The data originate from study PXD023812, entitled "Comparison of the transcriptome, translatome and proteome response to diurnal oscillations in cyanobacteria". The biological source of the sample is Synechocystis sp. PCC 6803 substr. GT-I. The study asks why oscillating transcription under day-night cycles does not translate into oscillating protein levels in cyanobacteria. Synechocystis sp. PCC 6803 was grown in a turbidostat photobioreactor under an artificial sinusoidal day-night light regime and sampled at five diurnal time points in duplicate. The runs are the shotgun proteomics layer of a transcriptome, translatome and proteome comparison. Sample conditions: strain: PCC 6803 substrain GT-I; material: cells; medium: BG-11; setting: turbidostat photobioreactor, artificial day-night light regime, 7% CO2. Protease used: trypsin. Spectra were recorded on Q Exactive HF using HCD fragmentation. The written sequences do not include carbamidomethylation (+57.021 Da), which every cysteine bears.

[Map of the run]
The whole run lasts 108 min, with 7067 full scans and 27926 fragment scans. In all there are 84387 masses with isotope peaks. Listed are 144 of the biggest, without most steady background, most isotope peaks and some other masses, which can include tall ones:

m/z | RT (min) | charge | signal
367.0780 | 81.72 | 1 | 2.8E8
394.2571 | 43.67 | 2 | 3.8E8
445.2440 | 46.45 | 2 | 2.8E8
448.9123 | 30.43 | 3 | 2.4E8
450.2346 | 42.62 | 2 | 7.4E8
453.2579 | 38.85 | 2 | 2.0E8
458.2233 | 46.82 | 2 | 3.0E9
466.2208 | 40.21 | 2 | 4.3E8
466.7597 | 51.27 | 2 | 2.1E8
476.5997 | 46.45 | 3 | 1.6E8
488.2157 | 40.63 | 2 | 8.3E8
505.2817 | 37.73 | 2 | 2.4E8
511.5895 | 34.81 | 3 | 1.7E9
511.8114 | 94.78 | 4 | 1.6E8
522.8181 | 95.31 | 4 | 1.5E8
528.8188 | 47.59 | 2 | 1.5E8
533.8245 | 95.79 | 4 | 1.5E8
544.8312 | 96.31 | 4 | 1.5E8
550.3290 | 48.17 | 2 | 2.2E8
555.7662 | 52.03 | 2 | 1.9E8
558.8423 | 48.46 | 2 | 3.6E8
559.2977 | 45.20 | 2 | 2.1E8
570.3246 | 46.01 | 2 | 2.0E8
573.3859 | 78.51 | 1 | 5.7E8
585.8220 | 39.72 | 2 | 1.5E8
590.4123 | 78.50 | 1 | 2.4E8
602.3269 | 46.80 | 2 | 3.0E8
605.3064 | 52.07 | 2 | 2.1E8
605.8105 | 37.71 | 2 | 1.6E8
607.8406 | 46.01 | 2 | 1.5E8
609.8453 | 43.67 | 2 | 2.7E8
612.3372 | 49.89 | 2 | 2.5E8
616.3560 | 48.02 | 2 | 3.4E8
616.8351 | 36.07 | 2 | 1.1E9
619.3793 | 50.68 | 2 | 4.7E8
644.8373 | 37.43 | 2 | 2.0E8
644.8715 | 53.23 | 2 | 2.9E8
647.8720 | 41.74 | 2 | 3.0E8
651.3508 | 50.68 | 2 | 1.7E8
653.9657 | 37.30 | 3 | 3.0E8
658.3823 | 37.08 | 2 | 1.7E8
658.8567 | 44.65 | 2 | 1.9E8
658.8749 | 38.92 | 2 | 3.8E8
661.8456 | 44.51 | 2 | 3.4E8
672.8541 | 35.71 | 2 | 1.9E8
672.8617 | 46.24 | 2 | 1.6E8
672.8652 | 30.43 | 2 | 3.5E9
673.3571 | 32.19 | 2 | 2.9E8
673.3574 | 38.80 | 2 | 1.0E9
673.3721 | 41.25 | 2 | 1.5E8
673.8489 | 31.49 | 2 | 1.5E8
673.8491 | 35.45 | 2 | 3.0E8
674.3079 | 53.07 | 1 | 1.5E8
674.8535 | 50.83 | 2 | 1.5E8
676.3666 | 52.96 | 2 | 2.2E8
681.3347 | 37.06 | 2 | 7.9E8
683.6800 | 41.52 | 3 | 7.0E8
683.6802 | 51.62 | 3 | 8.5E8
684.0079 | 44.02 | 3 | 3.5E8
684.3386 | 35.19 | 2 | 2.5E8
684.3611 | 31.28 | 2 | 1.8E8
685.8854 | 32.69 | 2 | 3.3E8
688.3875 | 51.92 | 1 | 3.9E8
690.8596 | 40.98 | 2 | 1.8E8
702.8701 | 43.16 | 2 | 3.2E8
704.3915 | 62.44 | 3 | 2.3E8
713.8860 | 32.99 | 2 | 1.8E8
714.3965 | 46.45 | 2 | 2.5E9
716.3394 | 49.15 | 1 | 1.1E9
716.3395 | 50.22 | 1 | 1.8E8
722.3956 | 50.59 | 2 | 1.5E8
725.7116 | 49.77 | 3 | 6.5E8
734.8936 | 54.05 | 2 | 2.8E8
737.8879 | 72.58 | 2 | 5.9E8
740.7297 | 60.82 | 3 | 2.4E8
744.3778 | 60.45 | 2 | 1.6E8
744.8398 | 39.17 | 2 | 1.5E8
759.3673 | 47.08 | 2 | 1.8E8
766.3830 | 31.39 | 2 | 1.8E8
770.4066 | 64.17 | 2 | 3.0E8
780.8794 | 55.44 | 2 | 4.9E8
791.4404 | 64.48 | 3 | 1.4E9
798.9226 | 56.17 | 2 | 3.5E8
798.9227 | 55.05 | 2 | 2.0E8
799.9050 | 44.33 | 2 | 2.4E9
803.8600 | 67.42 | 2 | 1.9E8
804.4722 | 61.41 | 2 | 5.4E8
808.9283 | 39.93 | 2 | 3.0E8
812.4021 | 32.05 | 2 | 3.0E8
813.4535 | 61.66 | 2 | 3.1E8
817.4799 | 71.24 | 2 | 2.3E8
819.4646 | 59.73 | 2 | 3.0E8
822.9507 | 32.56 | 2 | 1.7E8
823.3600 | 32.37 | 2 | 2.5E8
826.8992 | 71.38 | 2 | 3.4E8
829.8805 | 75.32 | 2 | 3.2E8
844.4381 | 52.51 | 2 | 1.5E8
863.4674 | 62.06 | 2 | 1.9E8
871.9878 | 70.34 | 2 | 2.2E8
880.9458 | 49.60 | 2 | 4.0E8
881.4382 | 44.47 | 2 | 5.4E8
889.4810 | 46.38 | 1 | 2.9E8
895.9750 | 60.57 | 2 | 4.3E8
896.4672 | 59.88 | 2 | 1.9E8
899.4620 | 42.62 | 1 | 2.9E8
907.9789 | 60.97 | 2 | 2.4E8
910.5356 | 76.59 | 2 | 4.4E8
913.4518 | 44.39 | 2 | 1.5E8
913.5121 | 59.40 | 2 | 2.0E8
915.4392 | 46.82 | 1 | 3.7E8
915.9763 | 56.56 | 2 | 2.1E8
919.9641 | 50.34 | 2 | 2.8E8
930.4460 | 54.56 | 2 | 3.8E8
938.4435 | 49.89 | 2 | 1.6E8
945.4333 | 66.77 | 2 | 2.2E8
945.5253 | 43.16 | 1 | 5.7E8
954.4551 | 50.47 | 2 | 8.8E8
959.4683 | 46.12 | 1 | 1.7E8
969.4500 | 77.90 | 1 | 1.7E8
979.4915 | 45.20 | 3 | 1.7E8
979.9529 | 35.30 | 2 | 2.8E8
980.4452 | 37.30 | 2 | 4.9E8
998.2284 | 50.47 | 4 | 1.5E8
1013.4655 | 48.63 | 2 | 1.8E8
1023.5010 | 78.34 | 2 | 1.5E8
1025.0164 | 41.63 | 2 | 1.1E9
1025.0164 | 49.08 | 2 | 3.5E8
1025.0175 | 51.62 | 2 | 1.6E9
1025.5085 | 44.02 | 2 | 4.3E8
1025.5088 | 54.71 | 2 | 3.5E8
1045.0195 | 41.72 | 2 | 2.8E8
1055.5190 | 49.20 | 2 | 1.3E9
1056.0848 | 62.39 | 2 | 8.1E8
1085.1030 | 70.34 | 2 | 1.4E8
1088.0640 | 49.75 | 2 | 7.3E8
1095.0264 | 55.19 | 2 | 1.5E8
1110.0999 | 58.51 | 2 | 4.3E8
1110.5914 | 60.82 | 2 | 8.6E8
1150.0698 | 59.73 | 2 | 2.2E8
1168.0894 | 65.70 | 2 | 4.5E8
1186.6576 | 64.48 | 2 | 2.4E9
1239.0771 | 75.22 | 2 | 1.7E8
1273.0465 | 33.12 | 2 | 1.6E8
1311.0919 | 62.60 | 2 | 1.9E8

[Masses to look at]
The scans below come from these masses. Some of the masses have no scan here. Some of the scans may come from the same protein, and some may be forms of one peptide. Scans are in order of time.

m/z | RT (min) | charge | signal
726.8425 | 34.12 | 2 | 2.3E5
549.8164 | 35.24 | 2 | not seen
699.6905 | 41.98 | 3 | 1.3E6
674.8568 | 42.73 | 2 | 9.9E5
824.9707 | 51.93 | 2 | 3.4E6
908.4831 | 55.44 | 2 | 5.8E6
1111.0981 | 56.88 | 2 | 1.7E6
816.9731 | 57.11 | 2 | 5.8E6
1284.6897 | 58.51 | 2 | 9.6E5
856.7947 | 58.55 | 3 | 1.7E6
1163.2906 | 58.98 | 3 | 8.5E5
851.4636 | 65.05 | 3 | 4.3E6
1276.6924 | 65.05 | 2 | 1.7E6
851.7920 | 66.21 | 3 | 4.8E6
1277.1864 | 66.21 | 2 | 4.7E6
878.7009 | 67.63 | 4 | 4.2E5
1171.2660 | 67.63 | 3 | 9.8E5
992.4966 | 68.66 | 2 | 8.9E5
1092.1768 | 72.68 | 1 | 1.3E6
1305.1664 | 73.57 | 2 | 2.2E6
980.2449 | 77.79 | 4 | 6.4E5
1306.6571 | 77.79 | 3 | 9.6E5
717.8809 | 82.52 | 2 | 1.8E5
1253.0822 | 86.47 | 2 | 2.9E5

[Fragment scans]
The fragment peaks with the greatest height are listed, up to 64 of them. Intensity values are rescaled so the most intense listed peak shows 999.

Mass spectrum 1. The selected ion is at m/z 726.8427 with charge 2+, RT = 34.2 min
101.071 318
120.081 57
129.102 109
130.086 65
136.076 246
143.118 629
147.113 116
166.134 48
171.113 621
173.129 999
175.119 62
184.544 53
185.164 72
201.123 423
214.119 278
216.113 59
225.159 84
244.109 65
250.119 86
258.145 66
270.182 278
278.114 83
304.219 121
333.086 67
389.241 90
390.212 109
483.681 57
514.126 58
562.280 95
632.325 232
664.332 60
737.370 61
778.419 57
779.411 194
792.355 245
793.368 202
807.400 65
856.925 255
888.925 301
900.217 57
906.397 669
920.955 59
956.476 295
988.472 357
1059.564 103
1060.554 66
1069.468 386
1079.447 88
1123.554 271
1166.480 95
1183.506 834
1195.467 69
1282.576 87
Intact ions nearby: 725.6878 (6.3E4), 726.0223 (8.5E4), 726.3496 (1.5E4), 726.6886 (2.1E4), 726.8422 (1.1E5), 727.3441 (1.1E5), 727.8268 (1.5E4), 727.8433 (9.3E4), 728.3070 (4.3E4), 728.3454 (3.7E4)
Interpretation: GLVNYNCNELEK [near certain]
Source protein: Glutamate 5-kinase (proB, P73071)
Matched peaks: 129.102: y1-H2O, 130.086: y1-NH3, 136.076: immonium Y, 143.118: a2, 147.113: y1, 171.113: b2, 214.119: int. VN, 250.119: int. NY-CO, 258.145: y2-H2O, 270.182: b3, 278.114: int. NY, 389.241: y3, 632.325: y5, 792.355: y6, 906.397: y7, 1069.468: y8, 1166.480: y9-NH3, 1183.506: y9, 1282.576: y10

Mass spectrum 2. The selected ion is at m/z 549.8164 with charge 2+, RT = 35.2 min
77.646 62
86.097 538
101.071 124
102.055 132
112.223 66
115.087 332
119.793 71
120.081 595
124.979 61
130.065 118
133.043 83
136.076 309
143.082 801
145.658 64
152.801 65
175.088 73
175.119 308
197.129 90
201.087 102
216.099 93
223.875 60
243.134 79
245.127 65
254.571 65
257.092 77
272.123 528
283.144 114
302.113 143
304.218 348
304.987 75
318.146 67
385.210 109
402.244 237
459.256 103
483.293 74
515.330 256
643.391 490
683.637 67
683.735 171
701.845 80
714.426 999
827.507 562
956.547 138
Interpretation: AAELAQLQVR [near certain]
Source protein: Glutamate 5-kinase (proB, P73071)
Matched peaks: 86.097: immonium L/I, 101.071: immonium Q, 102.055: immonium E, 115.087: a2, 143.082: b2, 175.119: y1, 201.087: int. AE, 243.134: int. EL, 272.123: b3, 385.210: b4, 402.244: y3, 515.330: y4, 643.391: y5, 714.426: y6, 827.507: y7, 956.547: y8

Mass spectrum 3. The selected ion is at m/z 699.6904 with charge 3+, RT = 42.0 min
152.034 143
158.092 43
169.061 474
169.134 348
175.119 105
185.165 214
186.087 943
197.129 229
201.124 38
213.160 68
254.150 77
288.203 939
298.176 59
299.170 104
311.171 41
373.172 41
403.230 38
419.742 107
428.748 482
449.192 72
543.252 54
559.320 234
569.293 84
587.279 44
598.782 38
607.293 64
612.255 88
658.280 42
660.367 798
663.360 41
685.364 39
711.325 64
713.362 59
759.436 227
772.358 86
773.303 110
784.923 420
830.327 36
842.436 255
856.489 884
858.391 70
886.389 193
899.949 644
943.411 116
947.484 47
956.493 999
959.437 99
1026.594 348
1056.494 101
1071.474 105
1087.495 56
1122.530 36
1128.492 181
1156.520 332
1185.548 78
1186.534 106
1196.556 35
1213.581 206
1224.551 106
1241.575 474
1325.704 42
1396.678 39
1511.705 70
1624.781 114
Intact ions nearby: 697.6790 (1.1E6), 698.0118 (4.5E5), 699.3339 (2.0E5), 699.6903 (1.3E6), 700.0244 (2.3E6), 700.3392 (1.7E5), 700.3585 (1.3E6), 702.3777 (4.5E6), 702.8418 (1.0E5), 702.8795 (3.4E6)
Interpretation: GQLDDSRPSN[Deamidated]GLPVTGVDLR [very likely]
Source protein: Sll1289 protein (sll1289, P73178)
Matched peaks: 158.092: a2, 169.061: b2-NH3, 169.134: int. PV-CO, 175.119: y1, 186.087: b2, 197.129: int. PV, 201.124: int. VT, 288.203: y2, 298.176: int. PVT, 299.170: b3, 373.172: int. SN[Deamidated]GL, 403.230: y3, 419.742: y8-H2O²⁺, 428.748: y8²⁺, 559.320: y5, 569.293: int. PVTGVD, 660.367: y6, 663.360: y13²⁺, 759.436: y7, 772.358: b7, 784.923: y15²⁺, 842.436: y16²⁺, 856.489: y8, 899.949: y17²⁺, 947.484: y18-H2O²⁺, 956.493: y18²⁺, 1026.594: y10, 1071.474: b10, 1128.492: b11, 1213.581: a12, 1224.551: b12-NH3, 1241.575: b12, 1325.704: y13

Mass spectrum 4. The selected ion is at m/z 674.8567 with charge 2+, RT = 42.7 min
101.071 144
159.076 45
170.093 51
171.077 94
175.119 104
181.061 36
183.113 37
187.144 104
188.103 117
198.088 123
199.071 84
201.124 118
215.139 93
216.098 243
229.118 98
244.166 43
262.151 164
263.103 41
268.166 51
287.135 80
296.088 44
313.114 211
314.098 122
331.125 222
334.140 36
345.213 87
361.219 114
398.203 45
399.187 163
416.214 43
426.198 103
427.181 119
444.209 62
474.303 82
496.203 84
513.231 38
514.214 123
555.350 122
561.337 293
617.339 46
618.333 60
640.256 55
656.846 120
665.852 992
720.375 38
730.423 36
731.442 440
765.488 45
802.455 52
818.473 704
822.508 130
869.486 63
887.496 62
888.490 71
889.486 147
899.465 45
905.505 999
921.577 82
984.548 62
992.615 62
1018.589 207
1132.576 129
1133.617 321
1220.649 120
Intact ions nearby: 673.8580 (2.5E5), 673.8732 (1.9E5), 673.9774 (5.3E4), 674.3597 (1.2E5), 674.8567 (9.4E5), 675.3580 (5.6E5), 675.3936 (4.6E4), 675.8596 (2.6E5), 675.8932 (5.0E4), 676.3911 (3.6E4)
Interpretation: QSDLSSGLSLVSR [near certain]
Source protein: Beta sliding clamp (dnaN, P72856)
Matched peaks: 101.071: a1, 175.119: y1, 183.113: int. LS-H2O, 188.103: a2, 198.088: b2-H2O, 199.071: b2-NH3, 201.124: int. LS, 216.098: b2, 229.118: int. DL, 262.151: y2, 313.114: b3-H2O, 314.098: b3-NH3, 331.125: b3, 361.219: y3, 416.214: a4, 426.198: b4-H2O, 427.181: b4-NH3, 444.209: b4, 474.303: y4, 513.231: b5-H2O, 514.214: b5-NH3, 561.337: y5, 665.852: precursor-H2O²⁺, 731.442: y7, 818.473: y8, 887.496: y9-H2O, 905.505: y9, 1018.589: y10, 1133.617: y11, 1220.649: y12
Apparently also in the isolation window: TNAAAVGPIPLPTK [z=2] - 287.135: b3, 345.213: y3, 555.350: y5, 765.488: y7, 822.508: y8, 921.577: y9, 992.615: y10

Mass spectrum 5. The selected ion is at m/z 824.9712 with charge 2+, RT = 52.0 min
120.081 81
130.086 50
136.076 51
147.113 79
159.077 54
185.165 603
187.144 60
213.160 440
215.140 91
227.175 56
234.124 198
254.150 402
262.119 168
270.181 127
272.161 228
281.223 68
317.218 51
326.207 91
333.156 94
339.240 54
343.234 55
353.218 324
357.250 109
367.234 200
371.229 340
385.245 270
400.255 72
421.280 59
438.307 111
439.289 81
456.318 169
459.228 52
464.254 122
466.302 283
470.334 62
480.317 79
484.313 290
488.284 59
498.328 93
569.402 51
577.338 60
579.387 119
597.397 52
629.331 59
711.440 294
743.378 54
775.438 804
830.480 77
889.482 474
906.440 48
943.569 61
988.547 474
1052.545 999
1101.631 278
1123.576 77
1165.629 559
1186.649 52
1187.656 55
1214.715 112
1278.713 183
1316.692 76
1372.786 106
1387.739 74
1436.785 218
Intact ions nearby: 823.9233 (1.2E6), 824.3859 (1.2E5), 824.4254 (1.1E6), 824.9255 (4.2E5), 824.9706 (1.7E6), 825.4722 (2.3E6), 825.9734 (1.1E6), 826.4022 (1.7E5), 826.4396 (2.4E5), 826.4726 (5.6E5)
Interpretation: VLGTLIYNPTLM[Oxidation]AVK [near certain]
Source protein: Threonine synthase (thrC, P73711)
Matched peaks: 130.086: y1-NH3, 136.076: immonium Y, 147.113: y1, 159.077: int. GT, 185.165: a2, 187.144: int. TL-CO, 213.160: b2, 215.140: int. TL, 227.175: int. LI, 254.150: int. LGT-H2O, 270.181: b3, 272.161: int. LGT, 317.218: y3, 343.234: a4, 353.218: b4-H2O, 371.229: b4, 385.245: int. LGTL, 400.255: y4-CH4SO, 456.318: a5, 459.228: int. PTLM[Oxidation], 464.254: y4, 466.302: b5-H2O, 484.313: b5, 569.402: a6, 577.338: y5, 579.387: b6-H2O, 597.397: b6, 629.331: int. PTLM[Oxidation]AV, 711.440: y7-CH4SO, 775.438: y7, 889.482: y8, 988.547: y9-CH4SO, 1052.545: y9, 1101.631: y10-CH4SO, 1165.629: y10, 1214.715: y11-CH4SO, 1278.713: y11, 1372.786: y13-CH4SO, 1436.785: y13

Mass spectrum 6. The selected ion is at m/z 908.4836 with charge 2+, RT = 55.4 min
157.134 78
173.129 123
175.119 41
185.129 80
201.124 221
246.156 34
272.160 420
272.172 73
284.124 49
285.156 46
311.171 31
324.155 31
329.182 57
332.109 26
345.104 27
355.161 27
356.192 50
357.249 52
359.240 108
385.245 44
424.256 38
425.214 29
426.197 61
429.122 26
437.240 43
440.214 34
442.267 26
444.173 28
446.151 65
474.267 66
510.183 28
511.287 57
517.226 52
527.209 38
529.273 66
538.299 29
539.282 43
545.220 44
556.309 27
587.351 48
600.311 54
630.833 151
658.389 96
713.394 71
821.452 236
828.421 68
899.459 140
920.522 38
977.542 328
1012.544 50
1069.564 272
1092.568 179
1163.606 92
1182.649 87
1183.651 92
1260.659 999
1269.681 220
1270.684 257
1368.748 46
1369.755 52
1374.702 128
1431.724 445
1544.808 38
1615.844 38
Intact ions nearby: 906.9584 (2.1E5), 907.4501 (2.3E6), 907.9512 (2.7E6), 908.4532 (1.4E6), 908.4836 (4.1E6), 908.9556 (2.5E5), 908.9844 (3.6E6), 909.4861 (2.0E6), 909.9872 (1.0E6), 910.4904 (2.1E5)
Interpretation: SIAIGNPADGVYALDIAR [near certain]
Source protein: Threonine synthase (thrC, P73711)
Matched peaks: 157.134: int. IA-CO, 173.129: a2, 175.119: y1, 185.129: int. IA, 201.124: b2, 246.156: y2, 272.160: b3, 284.124: int. PAD, 285.156: int. IGN, 356.192: int. AIGN, 357.249: a4, 359.240: y3, 385.245: b4, 424.256: b5-H2O, 440.214: int. PADGV, 442.267: b5, 474.267: y4, 538.299: b6-H2O, 539.282: b6-NH3, 556.309: b6, 587.351: y5, 630.833: y12²⁺, 658.389: y6, 821.452: y7, 920.522: y8, 977.542: y9, 1092.568: y10, 1163.606: y11, 1260.659: y12, 1374.702: y13, 1431.724: y14, 1544.808: y15, 1615.844: y16

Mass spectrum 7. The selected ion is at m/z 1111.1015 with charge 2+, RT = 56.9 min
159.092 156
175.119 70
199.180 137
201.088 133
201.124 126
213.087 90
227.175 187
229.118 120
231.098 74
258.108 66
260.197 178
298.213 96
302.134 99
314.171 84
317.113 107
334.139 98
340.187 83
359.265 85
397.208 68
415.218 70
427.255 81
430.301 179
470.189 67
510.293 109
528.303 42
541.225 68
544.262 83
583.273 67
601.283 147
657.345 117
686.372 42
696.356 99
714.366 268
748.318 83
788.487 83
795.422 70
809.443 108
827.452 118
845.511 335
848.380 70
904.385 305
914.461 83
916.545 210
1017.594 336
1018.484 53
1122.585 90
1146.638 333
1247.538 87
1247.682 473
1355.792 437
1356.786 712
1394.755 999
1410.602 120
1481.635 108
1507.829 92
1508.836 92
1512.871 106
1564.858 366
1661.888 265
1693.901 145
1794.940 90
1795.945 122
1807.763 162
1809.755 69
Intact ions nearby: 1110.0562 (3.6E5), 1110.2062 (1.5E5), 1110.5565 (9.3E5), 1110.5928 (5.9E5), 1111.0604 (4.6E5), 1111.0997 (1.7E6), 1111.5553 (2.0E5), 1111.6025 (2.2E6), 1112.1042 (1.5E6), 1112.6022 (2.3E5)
Interpretation: LLAETEGIFTETAGGTTVAVLK [near certain]
Source protein: Threonine synthase (thrC, P73711)
Matched peaks: 199.180: a2, 201.088: int. AE, 201.124: int. TV, 213.087: int. ET-H2O, 227.175: b2, 231.098: int. ET, 260.197: y2, 298.213: b3, 302.134: int. AET, 314.171: int. LAE, 359.265: y3, 415.218: int. LAET, 427.255: b4, 430.301: y4, 510.293: b5-H2O, 528.303: b5, 657.345: b6, 686.372: a7, 696.356: b7-H2O, 714.366: b7, 788.487: y8, 809.443: b8-H2O, 827.452: b8, 845.511: y9, 916.545: y10, 1017.594: y11, 1146.638: y12, 1247.682: y13, 1394.755: y14, 1507.829: y15, 1508.836: y15 13C, 1564.858: y16, 1693.901: y17, 1794.940: y18, 1795.945: y18 13C

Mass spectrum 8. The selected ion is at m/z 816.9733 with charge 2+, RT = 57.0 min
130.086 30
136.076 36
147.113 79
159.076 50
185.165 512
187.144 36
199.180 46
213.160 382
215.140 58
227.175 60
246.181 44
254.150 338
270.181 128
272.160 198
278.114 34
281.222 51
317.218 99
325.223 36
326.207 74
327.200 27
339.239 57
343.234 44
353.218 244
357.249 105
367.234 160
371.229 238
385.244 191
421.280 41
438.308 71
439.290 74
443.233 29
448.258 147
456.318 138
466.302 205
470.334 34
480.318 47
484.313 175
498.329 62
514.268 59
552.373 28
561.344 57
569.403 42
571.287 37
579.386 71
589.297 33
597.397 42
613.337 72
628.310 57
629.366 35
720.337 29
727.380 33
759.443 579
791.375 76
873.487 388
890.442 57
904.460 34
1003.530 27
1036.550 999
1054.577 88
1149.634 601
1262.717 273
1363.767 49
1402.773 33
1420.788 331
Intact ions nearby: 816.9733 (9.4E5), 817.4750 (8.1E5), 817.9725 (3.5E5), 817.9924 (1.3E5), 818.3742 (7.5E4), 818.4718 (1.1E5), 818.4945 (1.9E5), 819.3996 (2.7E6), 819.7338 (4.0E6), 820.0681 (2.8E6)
Relative to scan 5, this peptide measures about 16.00 Da lighter. Recurring here: scan 5's b2, b3, b4, b5, b6, y1 and y3. Moved by the same mass: scan 5's y4 to 448.258, y5 to 561.344, y7 to 759.443, y8 to 873.487, y9 to 1036.550.
Interpretation: VLGTLIYNPTLMAVK [near certain]
Source protein: Threonine synthase (thrC, P73711)
Matched peaks: 130.086: y1-NH3, 136.076: immonium Y, 147.113: y1, 159.076: int. GT, 185.165: a2, 187.144: int. TL-CO, 199.180: int. LI-CO, 213.160: b2, 215.140: int. TL, 227.175: int. LI, 246.181: y2, 254.150: int. LGT-H2O, 270.181: b3, 272.160: int. LGT, 278.114: int. YN, 317.218: y3, 343.234: a4, 353.218: b4-H2O, 371.229: b4, 385.244: int. LGTL, 443.233: int. PTLM, 448.258: y4, 456.318: a5, 466.302: b5-H2O, 484.313: b5, 514.268: int. PTLMA, 561.344: y5, 569.403: a6, 579.386: b6-H2O, 597.397: b6, 613.337: int. PTLMAV, 759.443: y7, 873.487: y8, 1036.550: y9, 1149.634: y10, 1262.717: y11, 1363.767: y12, 1402.773: y13-H2O, 1420.788: y13

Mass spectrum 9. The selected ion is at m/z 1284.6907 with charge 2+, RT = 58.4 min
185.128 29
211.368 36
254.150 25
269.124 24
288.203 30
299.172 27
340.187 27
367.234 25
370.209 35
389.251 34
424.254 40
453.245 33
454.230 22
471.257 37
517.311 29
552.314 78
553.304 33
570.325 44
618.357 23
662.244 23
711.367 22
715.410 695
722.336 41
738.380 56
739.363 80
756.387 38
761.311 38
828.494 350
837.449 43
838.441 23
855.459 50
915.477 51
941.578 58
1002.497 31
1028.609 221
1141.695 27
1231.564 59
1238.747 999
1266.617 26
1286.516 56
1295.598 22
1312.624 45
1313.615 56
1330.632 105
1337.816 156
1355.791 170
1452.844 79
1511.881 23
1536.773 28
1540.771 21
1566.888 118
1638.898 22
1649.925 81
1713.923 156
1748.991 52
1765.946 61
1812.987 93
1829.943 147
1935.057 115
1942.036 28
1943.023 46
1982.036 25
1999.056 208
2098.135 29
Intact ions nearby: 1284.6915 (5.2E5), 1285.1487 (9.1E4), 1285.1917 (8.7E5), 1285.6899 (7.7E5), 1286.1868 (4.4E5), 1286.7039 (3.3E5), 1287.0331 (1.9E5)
Interpretation: ALGQTVGEVM[Oxidation]NDVPISILPTQTLR [near certain]
Source protein: IMP dehydrogenase (guaB, Q55552)
Matched peaks: 185.128: b2, 288.203: y2, 299.172: int. LGQ, 370.209: b4, 389.251: y3, 453.245: b5-H2O, 454.230: b5-NH3, 471.257: b5, 517.311: y4, 552.314: b6-H2O, 553.304: b6-NH3, 570.325: b6, 618.357: y5, 715.410: y6, 738.380: b8-H2O, 739.363: b8-NH3, 756.387: b8, 828.494: y7, 837.449: b9-H2O, 855.459: b9, 941.578: y8, 1002.497: b10, 1028.609: y9, 1141.695: y10, 1231.564: b12, 1238.747: y11, 1312.624: b13-H2O, 1313.615: b13-NH3, 1330.632: b13, 1337.816: y12, 1452.844: y13, 1540.771: b15, 1566.888: y14, 1649.925: y15-CH4SO, 1713.923: y15, 1748.991: y16-CH4SO, 1812.987: y16, 1935.057: y18-CH4SO, 1942.036: y17, 1982.036: y18-NH3, 1999.056: y18, 2098.135: y19

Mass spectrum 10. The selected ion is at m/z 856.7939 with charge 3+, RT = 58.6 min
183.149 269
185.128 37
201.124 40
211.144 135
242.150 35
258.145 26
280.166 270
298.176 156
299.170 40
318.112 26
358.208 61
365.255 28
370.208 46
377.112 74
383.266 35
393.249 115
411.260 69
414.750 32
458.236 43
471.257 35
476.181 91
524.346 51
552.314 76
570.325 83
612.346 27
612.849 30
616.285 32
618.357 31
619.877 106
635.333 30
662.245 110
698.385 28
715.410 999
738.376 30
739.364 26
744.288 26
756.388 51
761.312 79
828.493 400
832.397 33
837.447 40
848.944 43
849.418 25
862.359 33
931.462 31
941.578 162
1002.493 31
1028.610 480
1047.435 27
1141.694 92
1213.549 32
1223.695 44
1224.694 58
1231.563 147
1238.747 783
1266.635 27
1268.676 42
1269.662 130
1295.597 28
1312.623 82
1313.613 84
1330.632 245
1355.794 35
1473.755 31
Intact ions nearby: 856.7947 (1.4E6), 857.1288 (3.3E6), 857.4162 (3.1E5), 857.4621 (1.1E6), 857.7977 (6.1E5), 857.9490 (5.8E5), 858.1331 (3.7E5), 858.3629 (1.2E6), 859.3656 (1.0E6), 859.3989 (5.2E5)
The same neutral mass as scan 9, in a different charge state and at about the same time. Recurring here: that scan's b13, y5, y6, y7, y8, y9, y10 and y11.
Interpretation: ALGQTVGEVM[Oxidation]NDVPISILPTQTLR [near certain]
Source protein: IMP dehydrogenase (guaB, Q55552)
Matched peaks: 183.149: int. PI-CO, 185.128: b2, 201.124: int. TV, 211.144: int. PI, 242.150: b3, 258.145: int. TVG, 280.166: int. PIS-H2O, 298.176: int. PIS, 299.170: int. LGQ, 358.208: y6²⁺, 370.208: b4, 377.112: int. M[Oxidation]ND, 411.260: int. PISI, 414.750: y7²⁺, 471.257: b5, 476.181: int. VM[Oxidation]ND, 524.346: int. PISIL, 552.314: b6-H2O, 570.325: b6, 618.357: y5, 619.877: y11²⁺, 698.385: y6-NH3, 715.410: y6, 738.376: b8-H2O, 739.364: b8-NH3, 756.388: b8, 828.493: y7, 837.447: b9-H2O, 848.944: y15-NH3²⁺, 941.578: y8, 1002.493: b10, 1028.610: y9, 1141.694: y10, 1213.549: b12-H2O, 1231.563: b12, 1238.747: y11, 1266.635: b13-CH4SO, 1312.623: b13-H2O, 1313.613: b13-NH3, 1330.632: b13

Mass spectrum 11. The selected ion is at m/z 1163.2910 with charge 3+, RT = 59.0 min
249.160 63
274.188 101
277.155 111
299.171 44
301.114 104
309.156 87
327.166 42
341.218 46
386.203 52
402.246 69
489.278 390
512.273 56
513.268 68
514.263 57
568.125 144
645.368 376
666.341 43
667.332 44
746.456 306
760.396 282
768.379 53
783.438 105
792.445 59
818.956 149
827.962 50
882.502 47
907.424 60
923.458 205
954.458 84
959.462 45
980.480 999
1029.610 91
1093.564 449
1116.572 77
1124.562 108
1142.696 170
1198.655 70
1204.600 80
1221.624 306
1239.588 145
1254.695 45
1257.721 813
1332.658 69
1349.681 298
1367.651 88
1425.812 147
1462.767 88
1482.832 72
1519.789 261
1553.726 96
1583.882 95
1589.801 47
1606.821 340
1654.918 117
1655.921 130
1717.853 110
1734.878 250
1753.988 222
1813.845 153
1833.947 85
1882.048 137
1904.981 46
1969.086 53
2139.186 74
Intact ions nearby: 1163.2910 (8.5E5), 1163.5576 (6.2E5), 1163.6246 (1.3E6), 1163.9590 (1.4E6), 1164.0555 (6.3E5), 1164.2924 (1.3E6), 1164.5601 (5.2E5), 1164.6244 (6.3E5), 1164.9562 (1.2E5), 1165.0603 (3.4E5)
Interpretation: IYVTLRPSVLDPAGTAVQSGLQQLGYDGVSQVR [near certain]
Source protein: Phosphoribosylformylglycinamidine synthase subunit PurS (purS, Q55842)
Matched peaks: 249.160: a2, 274.188: y2, 277.155: b2, 299.171: int. AVQ, 327.166: int. PAGT, 386.203: int. AVQS, 402.246: y3, 489.278: y4, 512.273: int. PSVLD, 645.368: y6, 666.341: y12-H2O²⁺, 746.456: b6, 760.396: y7, 783.438: b15-H2O²⁺, 792.445: b15²⁺, 818.956: b16-H2O²⁺, 827.962: b16²⁺, 923.458: y8, 980.480: y9, 1029.610: b9, 1093.564: y10, 1142.696: b10, 1204.600: y11-NH3, 1221.624: y11, 1254.695: b24²⁺, 1257.721: b11, 1332.658: y12-NH3, 1349.681: y12, 1425.812: b13, 1462.767: y13, 1482.832: b14, 1519.789: y14, 1583.882: b15, 1589.801: y15-NH3, 1606.821: y15, 1654.918: b16, 1655.921: b16 13C, 1717.853: y16-NH3, 1734.878: y16, 1753.988: b17, 1833.947: y17, 1882.048: b18, 1904.981: y18, 1969.086: b19, 2139.186: b21

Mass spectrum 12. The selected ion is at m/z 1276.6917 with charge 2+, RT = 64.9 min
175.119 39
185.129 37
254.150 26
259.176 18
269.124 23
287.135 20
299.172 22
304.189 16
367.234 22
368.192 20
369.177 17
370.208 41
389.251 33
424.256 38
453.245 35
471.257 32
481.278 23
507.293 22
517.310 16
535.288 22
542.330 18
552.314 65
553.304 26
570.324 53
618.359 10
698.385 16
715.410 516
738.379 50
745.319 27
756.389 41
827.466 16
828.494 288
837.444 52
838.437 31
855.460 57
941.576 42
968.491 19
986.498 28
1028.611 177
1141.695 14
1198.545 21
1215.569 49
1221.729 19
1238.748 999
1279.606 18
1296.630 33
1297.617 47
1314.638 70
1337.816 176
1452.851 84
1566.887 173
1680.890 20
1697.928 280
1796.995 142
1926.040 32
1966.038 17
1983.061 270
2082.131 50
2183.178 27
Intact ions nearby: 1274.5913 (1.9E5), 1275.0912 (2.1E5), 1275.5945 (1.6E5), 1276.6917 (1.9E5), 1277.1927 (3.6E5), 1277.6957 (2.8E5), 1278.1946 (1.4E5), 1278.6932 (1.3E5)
Against scan 10, this peptide measures about 15.99 Da lighter. Recurring here: that scan's b8, y5, y6, y7, y8, y9, y10 and y11. Shifted by that mass: that scan's b10 to 986.498, b12 to 1215.569, b13 to 1314.638.
Interpretation: ALGQTVGEVMNDVPISILPTQTLR [near certain]
Source protein: IMP dehydrogenase (guaB, Q55552)
Matched peaks: 175.119: y1, 185.129: b2, 269.124: int. GQT-H2O, 287.135: int. GQT, 299.172: int. LGQ, 370.208: b4, 389.251: y3, 453.245: b5-H2O, 471.257: b5, 517.310: y4, 542.330: a6, 552.314: b6-H2O, 553.304: b6-NH3, 570.324: b6, 618.359: y5, 698.385: y6-NH3, 715.410: y6, 738.379: b8-H2O, 756.389: b8, 827.466: a9, 828.494: y7, 837.444: b9-H2O, 838.437: b9-NH3, 855.460: b9, 941.576: y8, 968.491: b10-H2O, 986.498: b10, 1028.611: y9, 1141.695: y10, 1198.545: b12-NH3, 1215.569: b12, 1221.729: y11-NH3, 1238.748: y11, 1296.630: b13-H2O, 1297.617: b13-NH3, 1314.638: b13, 1337.816: y12, 1452.851: y13, 1566.887: y14, 1680.890: y15-NH3, 1697.928: y15, 1796.995: y16, 1926.040: y17, 1966.038: y18-NH3, 1983.061: y18, 2082.131: y19, 2183.178: y20

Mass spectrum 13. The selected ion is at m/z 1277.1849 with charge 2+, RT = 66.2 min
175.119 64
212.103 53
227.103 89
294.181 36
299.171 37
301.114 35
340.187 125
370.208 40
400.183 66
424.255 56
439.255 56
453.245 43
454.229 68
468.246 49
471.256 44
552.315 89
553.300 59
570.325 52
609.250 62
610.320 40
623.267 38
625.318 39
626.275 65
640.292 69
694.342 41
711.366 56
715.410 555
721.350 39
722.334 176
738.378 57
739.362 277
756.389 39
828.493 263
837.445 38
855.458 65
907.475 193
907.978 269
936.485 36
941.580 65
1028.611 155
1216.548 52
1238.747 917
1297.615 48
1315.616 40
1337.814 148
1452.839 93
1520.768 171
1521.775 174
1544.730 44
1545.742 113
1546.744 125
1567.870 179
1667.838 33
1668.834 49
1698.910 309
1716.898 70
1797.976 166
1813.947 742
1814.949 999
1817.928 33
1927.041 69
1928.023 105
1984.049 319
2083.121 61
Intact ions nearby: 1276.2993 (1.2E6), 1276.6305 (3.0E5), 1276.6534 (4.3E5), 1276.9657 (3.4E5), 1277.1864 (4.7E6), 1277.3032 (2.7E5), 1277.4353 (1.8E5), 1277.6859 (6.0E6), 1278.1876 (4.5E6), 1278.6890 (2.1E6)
Against scan 12, the neutral mass is about 0.99 Da heavier. Recurring here: that scan's y1, y6, y7, y8, y9, y11, y12 and y13. Moved by the same mass: scan 12's b12 to 1216.548, b13 to 1315.616, y14 to 1567.870, y15 to 1698.910, y16 to 1797.976.
Interpretation: ALGQTVGEVMN[Deamidated]DVPISILPTQTLR [near certain]
Source protein: IMP dehydrogenase (guaB, Q55552)
Matched peaks: 175.119: y1, 299.171: int. LGQ, 370.208: b4, 453.245: b5-H2O, 454.229: b5-NH3, 471.256: b5, 552.315: b6-H2O, 553.300: b6-NH3, 570.325: b6, 610.320: b7-NH3, 715.410: y6, 738.378: b8-H2O, 739.362: b8-NH3, 756.389: b8, 828.493: y7, 837.445: b9-H2O, 855.458: b9, 941.580: y8, 1028.611: y9, 1216.548: b12, 1238.747: y11, 1297.615: b13-H2O, 1315.616: b13, 1337.814: y12, 1452.839: y13, 1567.870: y14, 1698.910: y15, 1797.976: y16, 1984.049: y18, 2083.121: y19

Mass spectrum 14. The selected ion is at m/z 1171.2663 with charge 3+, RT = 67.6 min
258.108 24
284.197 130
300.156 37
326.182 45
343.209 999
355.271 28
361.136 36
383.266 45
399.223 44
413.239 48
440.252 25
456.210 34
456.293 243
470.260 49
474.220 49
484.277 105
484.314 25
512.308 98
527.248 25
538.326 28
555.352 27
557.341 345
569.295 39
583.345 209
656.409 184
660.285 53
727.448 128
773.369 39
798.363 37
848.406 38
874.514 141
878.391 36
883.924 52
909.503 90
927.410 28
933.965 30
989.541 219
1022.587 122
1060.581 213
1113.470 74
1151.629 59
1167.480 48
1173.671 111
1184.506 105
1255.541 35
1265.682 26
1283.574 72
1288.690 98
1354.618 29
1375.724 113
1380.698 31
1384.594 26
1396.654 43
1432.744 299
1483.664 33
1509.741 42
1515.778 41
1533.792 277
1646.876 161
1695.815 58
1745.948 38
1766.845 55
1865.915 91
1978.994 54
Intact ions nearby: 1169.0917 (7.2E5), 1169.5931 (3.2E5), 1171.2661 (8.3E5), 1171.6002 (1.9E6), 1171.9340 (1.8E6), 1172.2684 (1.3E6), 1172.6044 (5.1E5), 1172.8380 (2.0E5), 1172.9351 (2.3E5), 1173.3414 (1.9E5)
Interpretation: LAVVEAPTQIENDEGEAVITGSDLADFAVTIPAR [near certain]
Source protein: Beta sliding clamp (dnaN, P72856)
Matched peaks: 258.108: int. GEA, 284.197: b3, 300.156: int. VEA, 326.182: y3-NH3, 343.209: y3, 355.271: a4, 361.136: int. TGSD, 383.266: b4, 399.223: int. AVVE, 413.239: int. EAVI, 440.252: int. PTQI, 456.293: y4, 484.314: a5, 512.308: b5, 555.352: a6, 557.341: y5, 569.295: int. PTQIE, 583.345: b6, 656.409: y6, 727.448: y7, 874.514: y8, 909.503: b9, 989.541: y9, 1022.587: b10, 1060.581: y10, 1151.629: b11, 1173.671: y11, 1265.682: b12, 1288.690: y12, 1375.724: y13, 1380.698: b13, 1432.744: y14, 1509.741: b14, 1515.778: y15-H2O, 1533.792: y15, 1646.876: y16, 1695.815: b16, 1745.948: y17, 1766.845: b17, 1865.915: b18, 1978.994: b19

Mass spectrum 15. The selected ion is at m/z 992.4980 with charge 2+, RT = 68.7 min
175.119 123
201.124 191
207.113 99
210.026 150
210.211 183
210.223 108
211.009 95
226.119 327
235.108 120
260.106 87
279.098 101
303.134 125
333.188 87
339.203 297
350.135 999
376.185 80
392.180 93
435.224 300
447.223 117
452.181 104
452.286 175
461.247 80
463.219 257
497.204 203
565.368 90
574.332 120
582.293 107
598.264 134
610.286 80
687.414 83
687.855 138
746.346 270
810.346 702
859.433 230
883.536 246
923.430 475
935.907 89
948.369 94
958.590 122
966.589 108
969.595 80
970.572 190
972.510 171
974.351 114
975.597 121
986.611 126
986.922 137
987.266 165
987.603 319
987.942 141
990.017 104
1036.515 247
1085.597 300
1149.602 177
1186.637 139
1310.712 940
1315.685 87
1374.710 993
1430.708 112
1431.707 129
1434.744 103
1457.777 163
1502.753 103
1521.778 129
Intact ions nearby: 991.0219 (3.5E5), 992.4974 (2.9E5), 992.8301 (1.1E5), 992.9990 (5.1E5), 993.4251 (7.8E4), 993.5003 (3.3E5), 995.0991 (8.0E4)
Interpretation: AYDIFPQLILPDEFM[Oxidation]R [near certain]
Source protein: Ribonucleoside-diphosphate reductase subunit alpha (nrdA, P74240)
Matched peaks: 175.119: y1, 207.113: a2, 235.108: b2, 339.203: int. PQL, 350.135: b3, 376.185: int. DIF, 392.180: int. YDI, 435.224: a4, 452.286: int. PQLI, 463.219: b4, 565.368: int. PQLIL, 582.293: a5, 598.264: y4, 610.286: b5, 687.855: y11²⁺, 746.346: y6-CH4SO, 810.346: y6, 859.433: y7-CH4SO, 923.430: y7, 972.510: y8-CH4SO, 1036.515: y8, 1085.597: y9-CH4SO, 1149.602: y9, 1310.712: y11-CH4SO, 1374.710: y11, 1457.777: y12-CH4SO, 1521.778: y12

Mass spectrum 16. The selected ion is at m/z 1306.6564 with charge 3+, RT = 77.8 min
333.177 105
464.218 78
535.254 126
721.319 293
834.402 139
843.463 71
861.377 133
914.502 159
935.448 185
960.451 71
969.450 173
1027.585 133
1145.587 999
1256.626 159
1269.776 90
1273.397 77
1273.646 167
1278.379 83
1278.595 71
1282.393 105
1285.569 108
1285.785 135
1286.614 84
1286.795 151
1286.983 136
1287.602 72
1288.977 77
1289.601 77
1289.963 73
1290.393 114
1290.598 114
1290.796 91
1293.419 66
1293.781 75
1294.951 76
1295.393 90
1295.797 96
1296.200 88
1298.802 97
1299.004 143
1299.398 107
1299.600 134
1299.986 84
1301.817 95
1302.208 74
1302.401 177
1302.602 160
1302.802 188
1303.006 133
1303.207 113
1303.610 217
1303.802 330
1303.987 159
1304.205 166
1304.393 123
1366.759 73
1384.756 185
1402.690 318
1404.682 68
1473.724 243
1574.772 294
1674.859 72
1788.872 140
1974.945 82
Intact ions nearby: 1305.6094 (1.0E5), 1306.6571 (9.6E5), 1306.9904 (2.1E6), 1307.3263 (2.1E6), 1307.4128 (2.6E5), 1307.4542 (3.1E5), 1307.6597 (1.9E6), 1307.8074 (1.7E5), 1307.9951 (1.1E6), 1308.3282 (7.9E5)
Interpretation: VLTPSTMLALGTQAPDFSLWDVTAEQPLTLGEAMGEK [very likely]
Source protein: Sll1289 protein (sll1289, P73178)
Matched peaks: 333.177: y3, 464.218: y4, 535.254: y5, 721.319: y7, 834.402: y8, 843.463: b8, 914.502: b9, 935.448: y9, 1027.585: b10, 1145.587: y11, 1256.626: y12-NH3, 1273.646: y12, 1384.756: b14, 1402.690: y13, 1473.724: y14, 1574.772: y15, 1788.872: y17, 1974.945: y18

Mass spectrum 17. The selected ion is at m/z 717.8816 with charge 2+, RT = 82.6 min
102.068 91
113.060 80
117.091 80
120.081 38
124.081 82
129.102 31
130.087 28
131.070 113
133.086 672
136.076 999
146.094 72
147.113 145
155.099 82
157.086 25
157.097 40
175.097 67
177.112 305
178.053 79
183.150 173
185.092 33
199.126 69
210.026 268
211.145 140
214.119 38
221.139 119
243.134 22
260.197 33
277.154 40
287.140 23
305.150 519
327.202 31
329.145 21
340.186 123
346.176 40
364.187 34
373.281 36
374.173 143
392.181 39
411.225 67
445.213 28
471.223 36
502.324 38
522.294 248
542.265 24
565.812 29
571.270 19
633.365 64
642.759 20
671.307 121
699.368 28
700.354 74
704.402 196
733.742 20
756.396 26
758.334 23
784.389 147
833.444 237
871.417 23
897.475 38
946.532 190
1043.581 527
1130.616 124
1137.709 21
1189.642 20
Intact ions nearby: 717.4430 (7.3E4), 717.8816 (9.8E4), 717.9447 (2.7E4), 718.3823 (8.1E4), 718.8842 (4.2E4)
Interpretation: no reliable match

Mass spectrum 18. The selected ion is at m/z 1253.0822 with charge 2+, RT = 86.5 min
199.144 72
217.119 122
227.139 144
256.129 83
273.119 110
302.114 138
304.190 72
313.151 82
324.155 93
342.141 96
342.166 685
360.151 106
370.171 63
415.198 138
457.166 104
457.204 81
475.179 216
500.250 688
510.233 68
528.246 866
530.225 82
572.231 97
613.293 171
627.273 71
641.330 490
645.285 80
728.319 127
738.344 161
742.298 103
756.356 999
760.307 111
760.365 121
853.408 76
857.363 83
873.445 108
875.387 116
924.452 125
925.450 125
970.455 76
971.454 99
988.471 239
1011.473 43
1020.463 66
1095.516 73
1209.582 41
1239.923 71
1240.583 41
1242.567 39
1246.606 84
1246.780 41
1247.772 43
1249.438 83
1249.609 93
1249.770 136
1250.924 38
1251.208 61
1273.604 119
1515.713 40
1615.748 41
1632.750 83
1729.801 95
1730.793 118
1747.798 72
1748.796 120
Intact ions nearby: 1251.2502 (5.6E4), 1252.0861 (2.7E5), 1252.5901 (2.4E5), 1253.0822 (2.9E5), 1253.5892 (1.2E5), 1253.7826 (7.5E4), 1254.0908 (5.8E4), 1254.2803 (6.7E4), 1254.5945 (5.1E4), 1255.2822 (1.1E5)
Interpretation: none found

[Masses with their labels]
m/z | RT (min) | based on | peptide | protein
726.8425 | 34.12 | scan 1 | GLVNYNCNELEK | proB
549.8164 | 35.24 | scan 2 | AAELAQLQVR | proB
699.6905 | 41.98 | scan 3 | GQLDDSRPSN[Deamidated]GLPVTGVDLR | Sll1289 protein (P73178)
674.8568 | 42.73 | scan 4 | QSDLSSGLSLVSR | dnaN
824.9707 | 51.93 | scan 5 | VLGTLIYNPTLM[Oxidation]AVK | thrC
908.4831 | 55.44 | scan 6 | SIAIGNPADGVYALDIAR | thrC
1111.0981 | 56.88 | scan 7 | LLAETEGIFTETAGGTTVAVLK | thrC
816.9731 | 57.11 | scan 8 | VLGTLIYNPTLMAVK | thrC
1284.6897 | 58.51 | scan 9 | ALGQTVGEVM[Oxidation]NDVPISILPTQTLR | guaB
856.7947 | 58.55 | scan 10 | ALGQTVGEVM[Oxidation]NDVPISILPTQTLR | guaB
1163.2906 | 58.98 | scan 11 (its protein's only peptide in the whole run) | IYVTLRPSVLDPAGTAVQSGLQQLGYDGVSQVR | purS (rests on one peptide)
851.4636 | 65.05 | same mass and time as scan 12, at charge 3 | ALGQTVGEVMNDVPISILPTQTLR | guaB
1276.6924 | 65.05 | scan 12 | ALGQTVGEVMNDVPISILPTQTLR | guaB
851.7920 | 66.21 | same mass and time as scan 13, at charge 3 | ALGQTVGEVMN[Deamidated]DVPISILPTQTLR | guaB
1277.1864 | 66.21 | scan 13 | ALGQTVGEVMN[Deamidated]DVPISILPTQTLR | guaB
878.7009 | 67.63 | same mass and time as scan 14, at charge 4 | LAVVEAPTQIENDEGEAVITGSDLADFAVTIPAR | dnaN
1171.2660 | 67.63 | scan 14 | LAVVEAPTQIENDEGEAVITGSDLADFAVTIPAR | dnaN
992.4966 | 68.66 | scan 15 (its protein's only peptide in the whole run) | AYDIFPQLILPDEFM[Oxidation]R | nrdA (rests on one peptide)
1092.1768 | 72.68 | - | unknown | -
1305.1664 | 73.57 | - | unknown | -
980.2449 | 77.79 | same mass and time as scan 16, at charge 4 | VLTPSTMLALGTQAPDFSLWDVTAEQPLTLGEAMGEK | Sll1289 protein (P73178)
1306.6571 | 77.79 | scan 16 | VLTPSTMLALGTQAPDFSLWDVTAEQPLTLGEAMGEK | Sll1289 protein (P73178)
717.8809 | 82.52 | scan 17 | unknown | -
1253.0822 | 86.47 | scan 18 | unknown | -

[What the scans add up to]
- Scans 1 and 2: 2 peptides of Glutamate 5-kinase (proB, P73071). These scans cover residues 197-206 and 332-343 of its 375 residues.
- Scans 3 and 16: 2 peptides of Sll1289 protein (sll1289, P73178). These scans cover residues 2-38 and 138-157 of its 194 residues.
- Scans 4 and 14: 2 peptides of Beta sliding clamp (dnaN, P72856). These scans cover residues 7-19 and 184-217 of its 391 residues.
- Scans 5, 6, 7 and 8: 3 peptides of Threonine synthase (thrC, P73711). These scans cover residues 176-190, 309-326 and 346-367 of its 433 residues.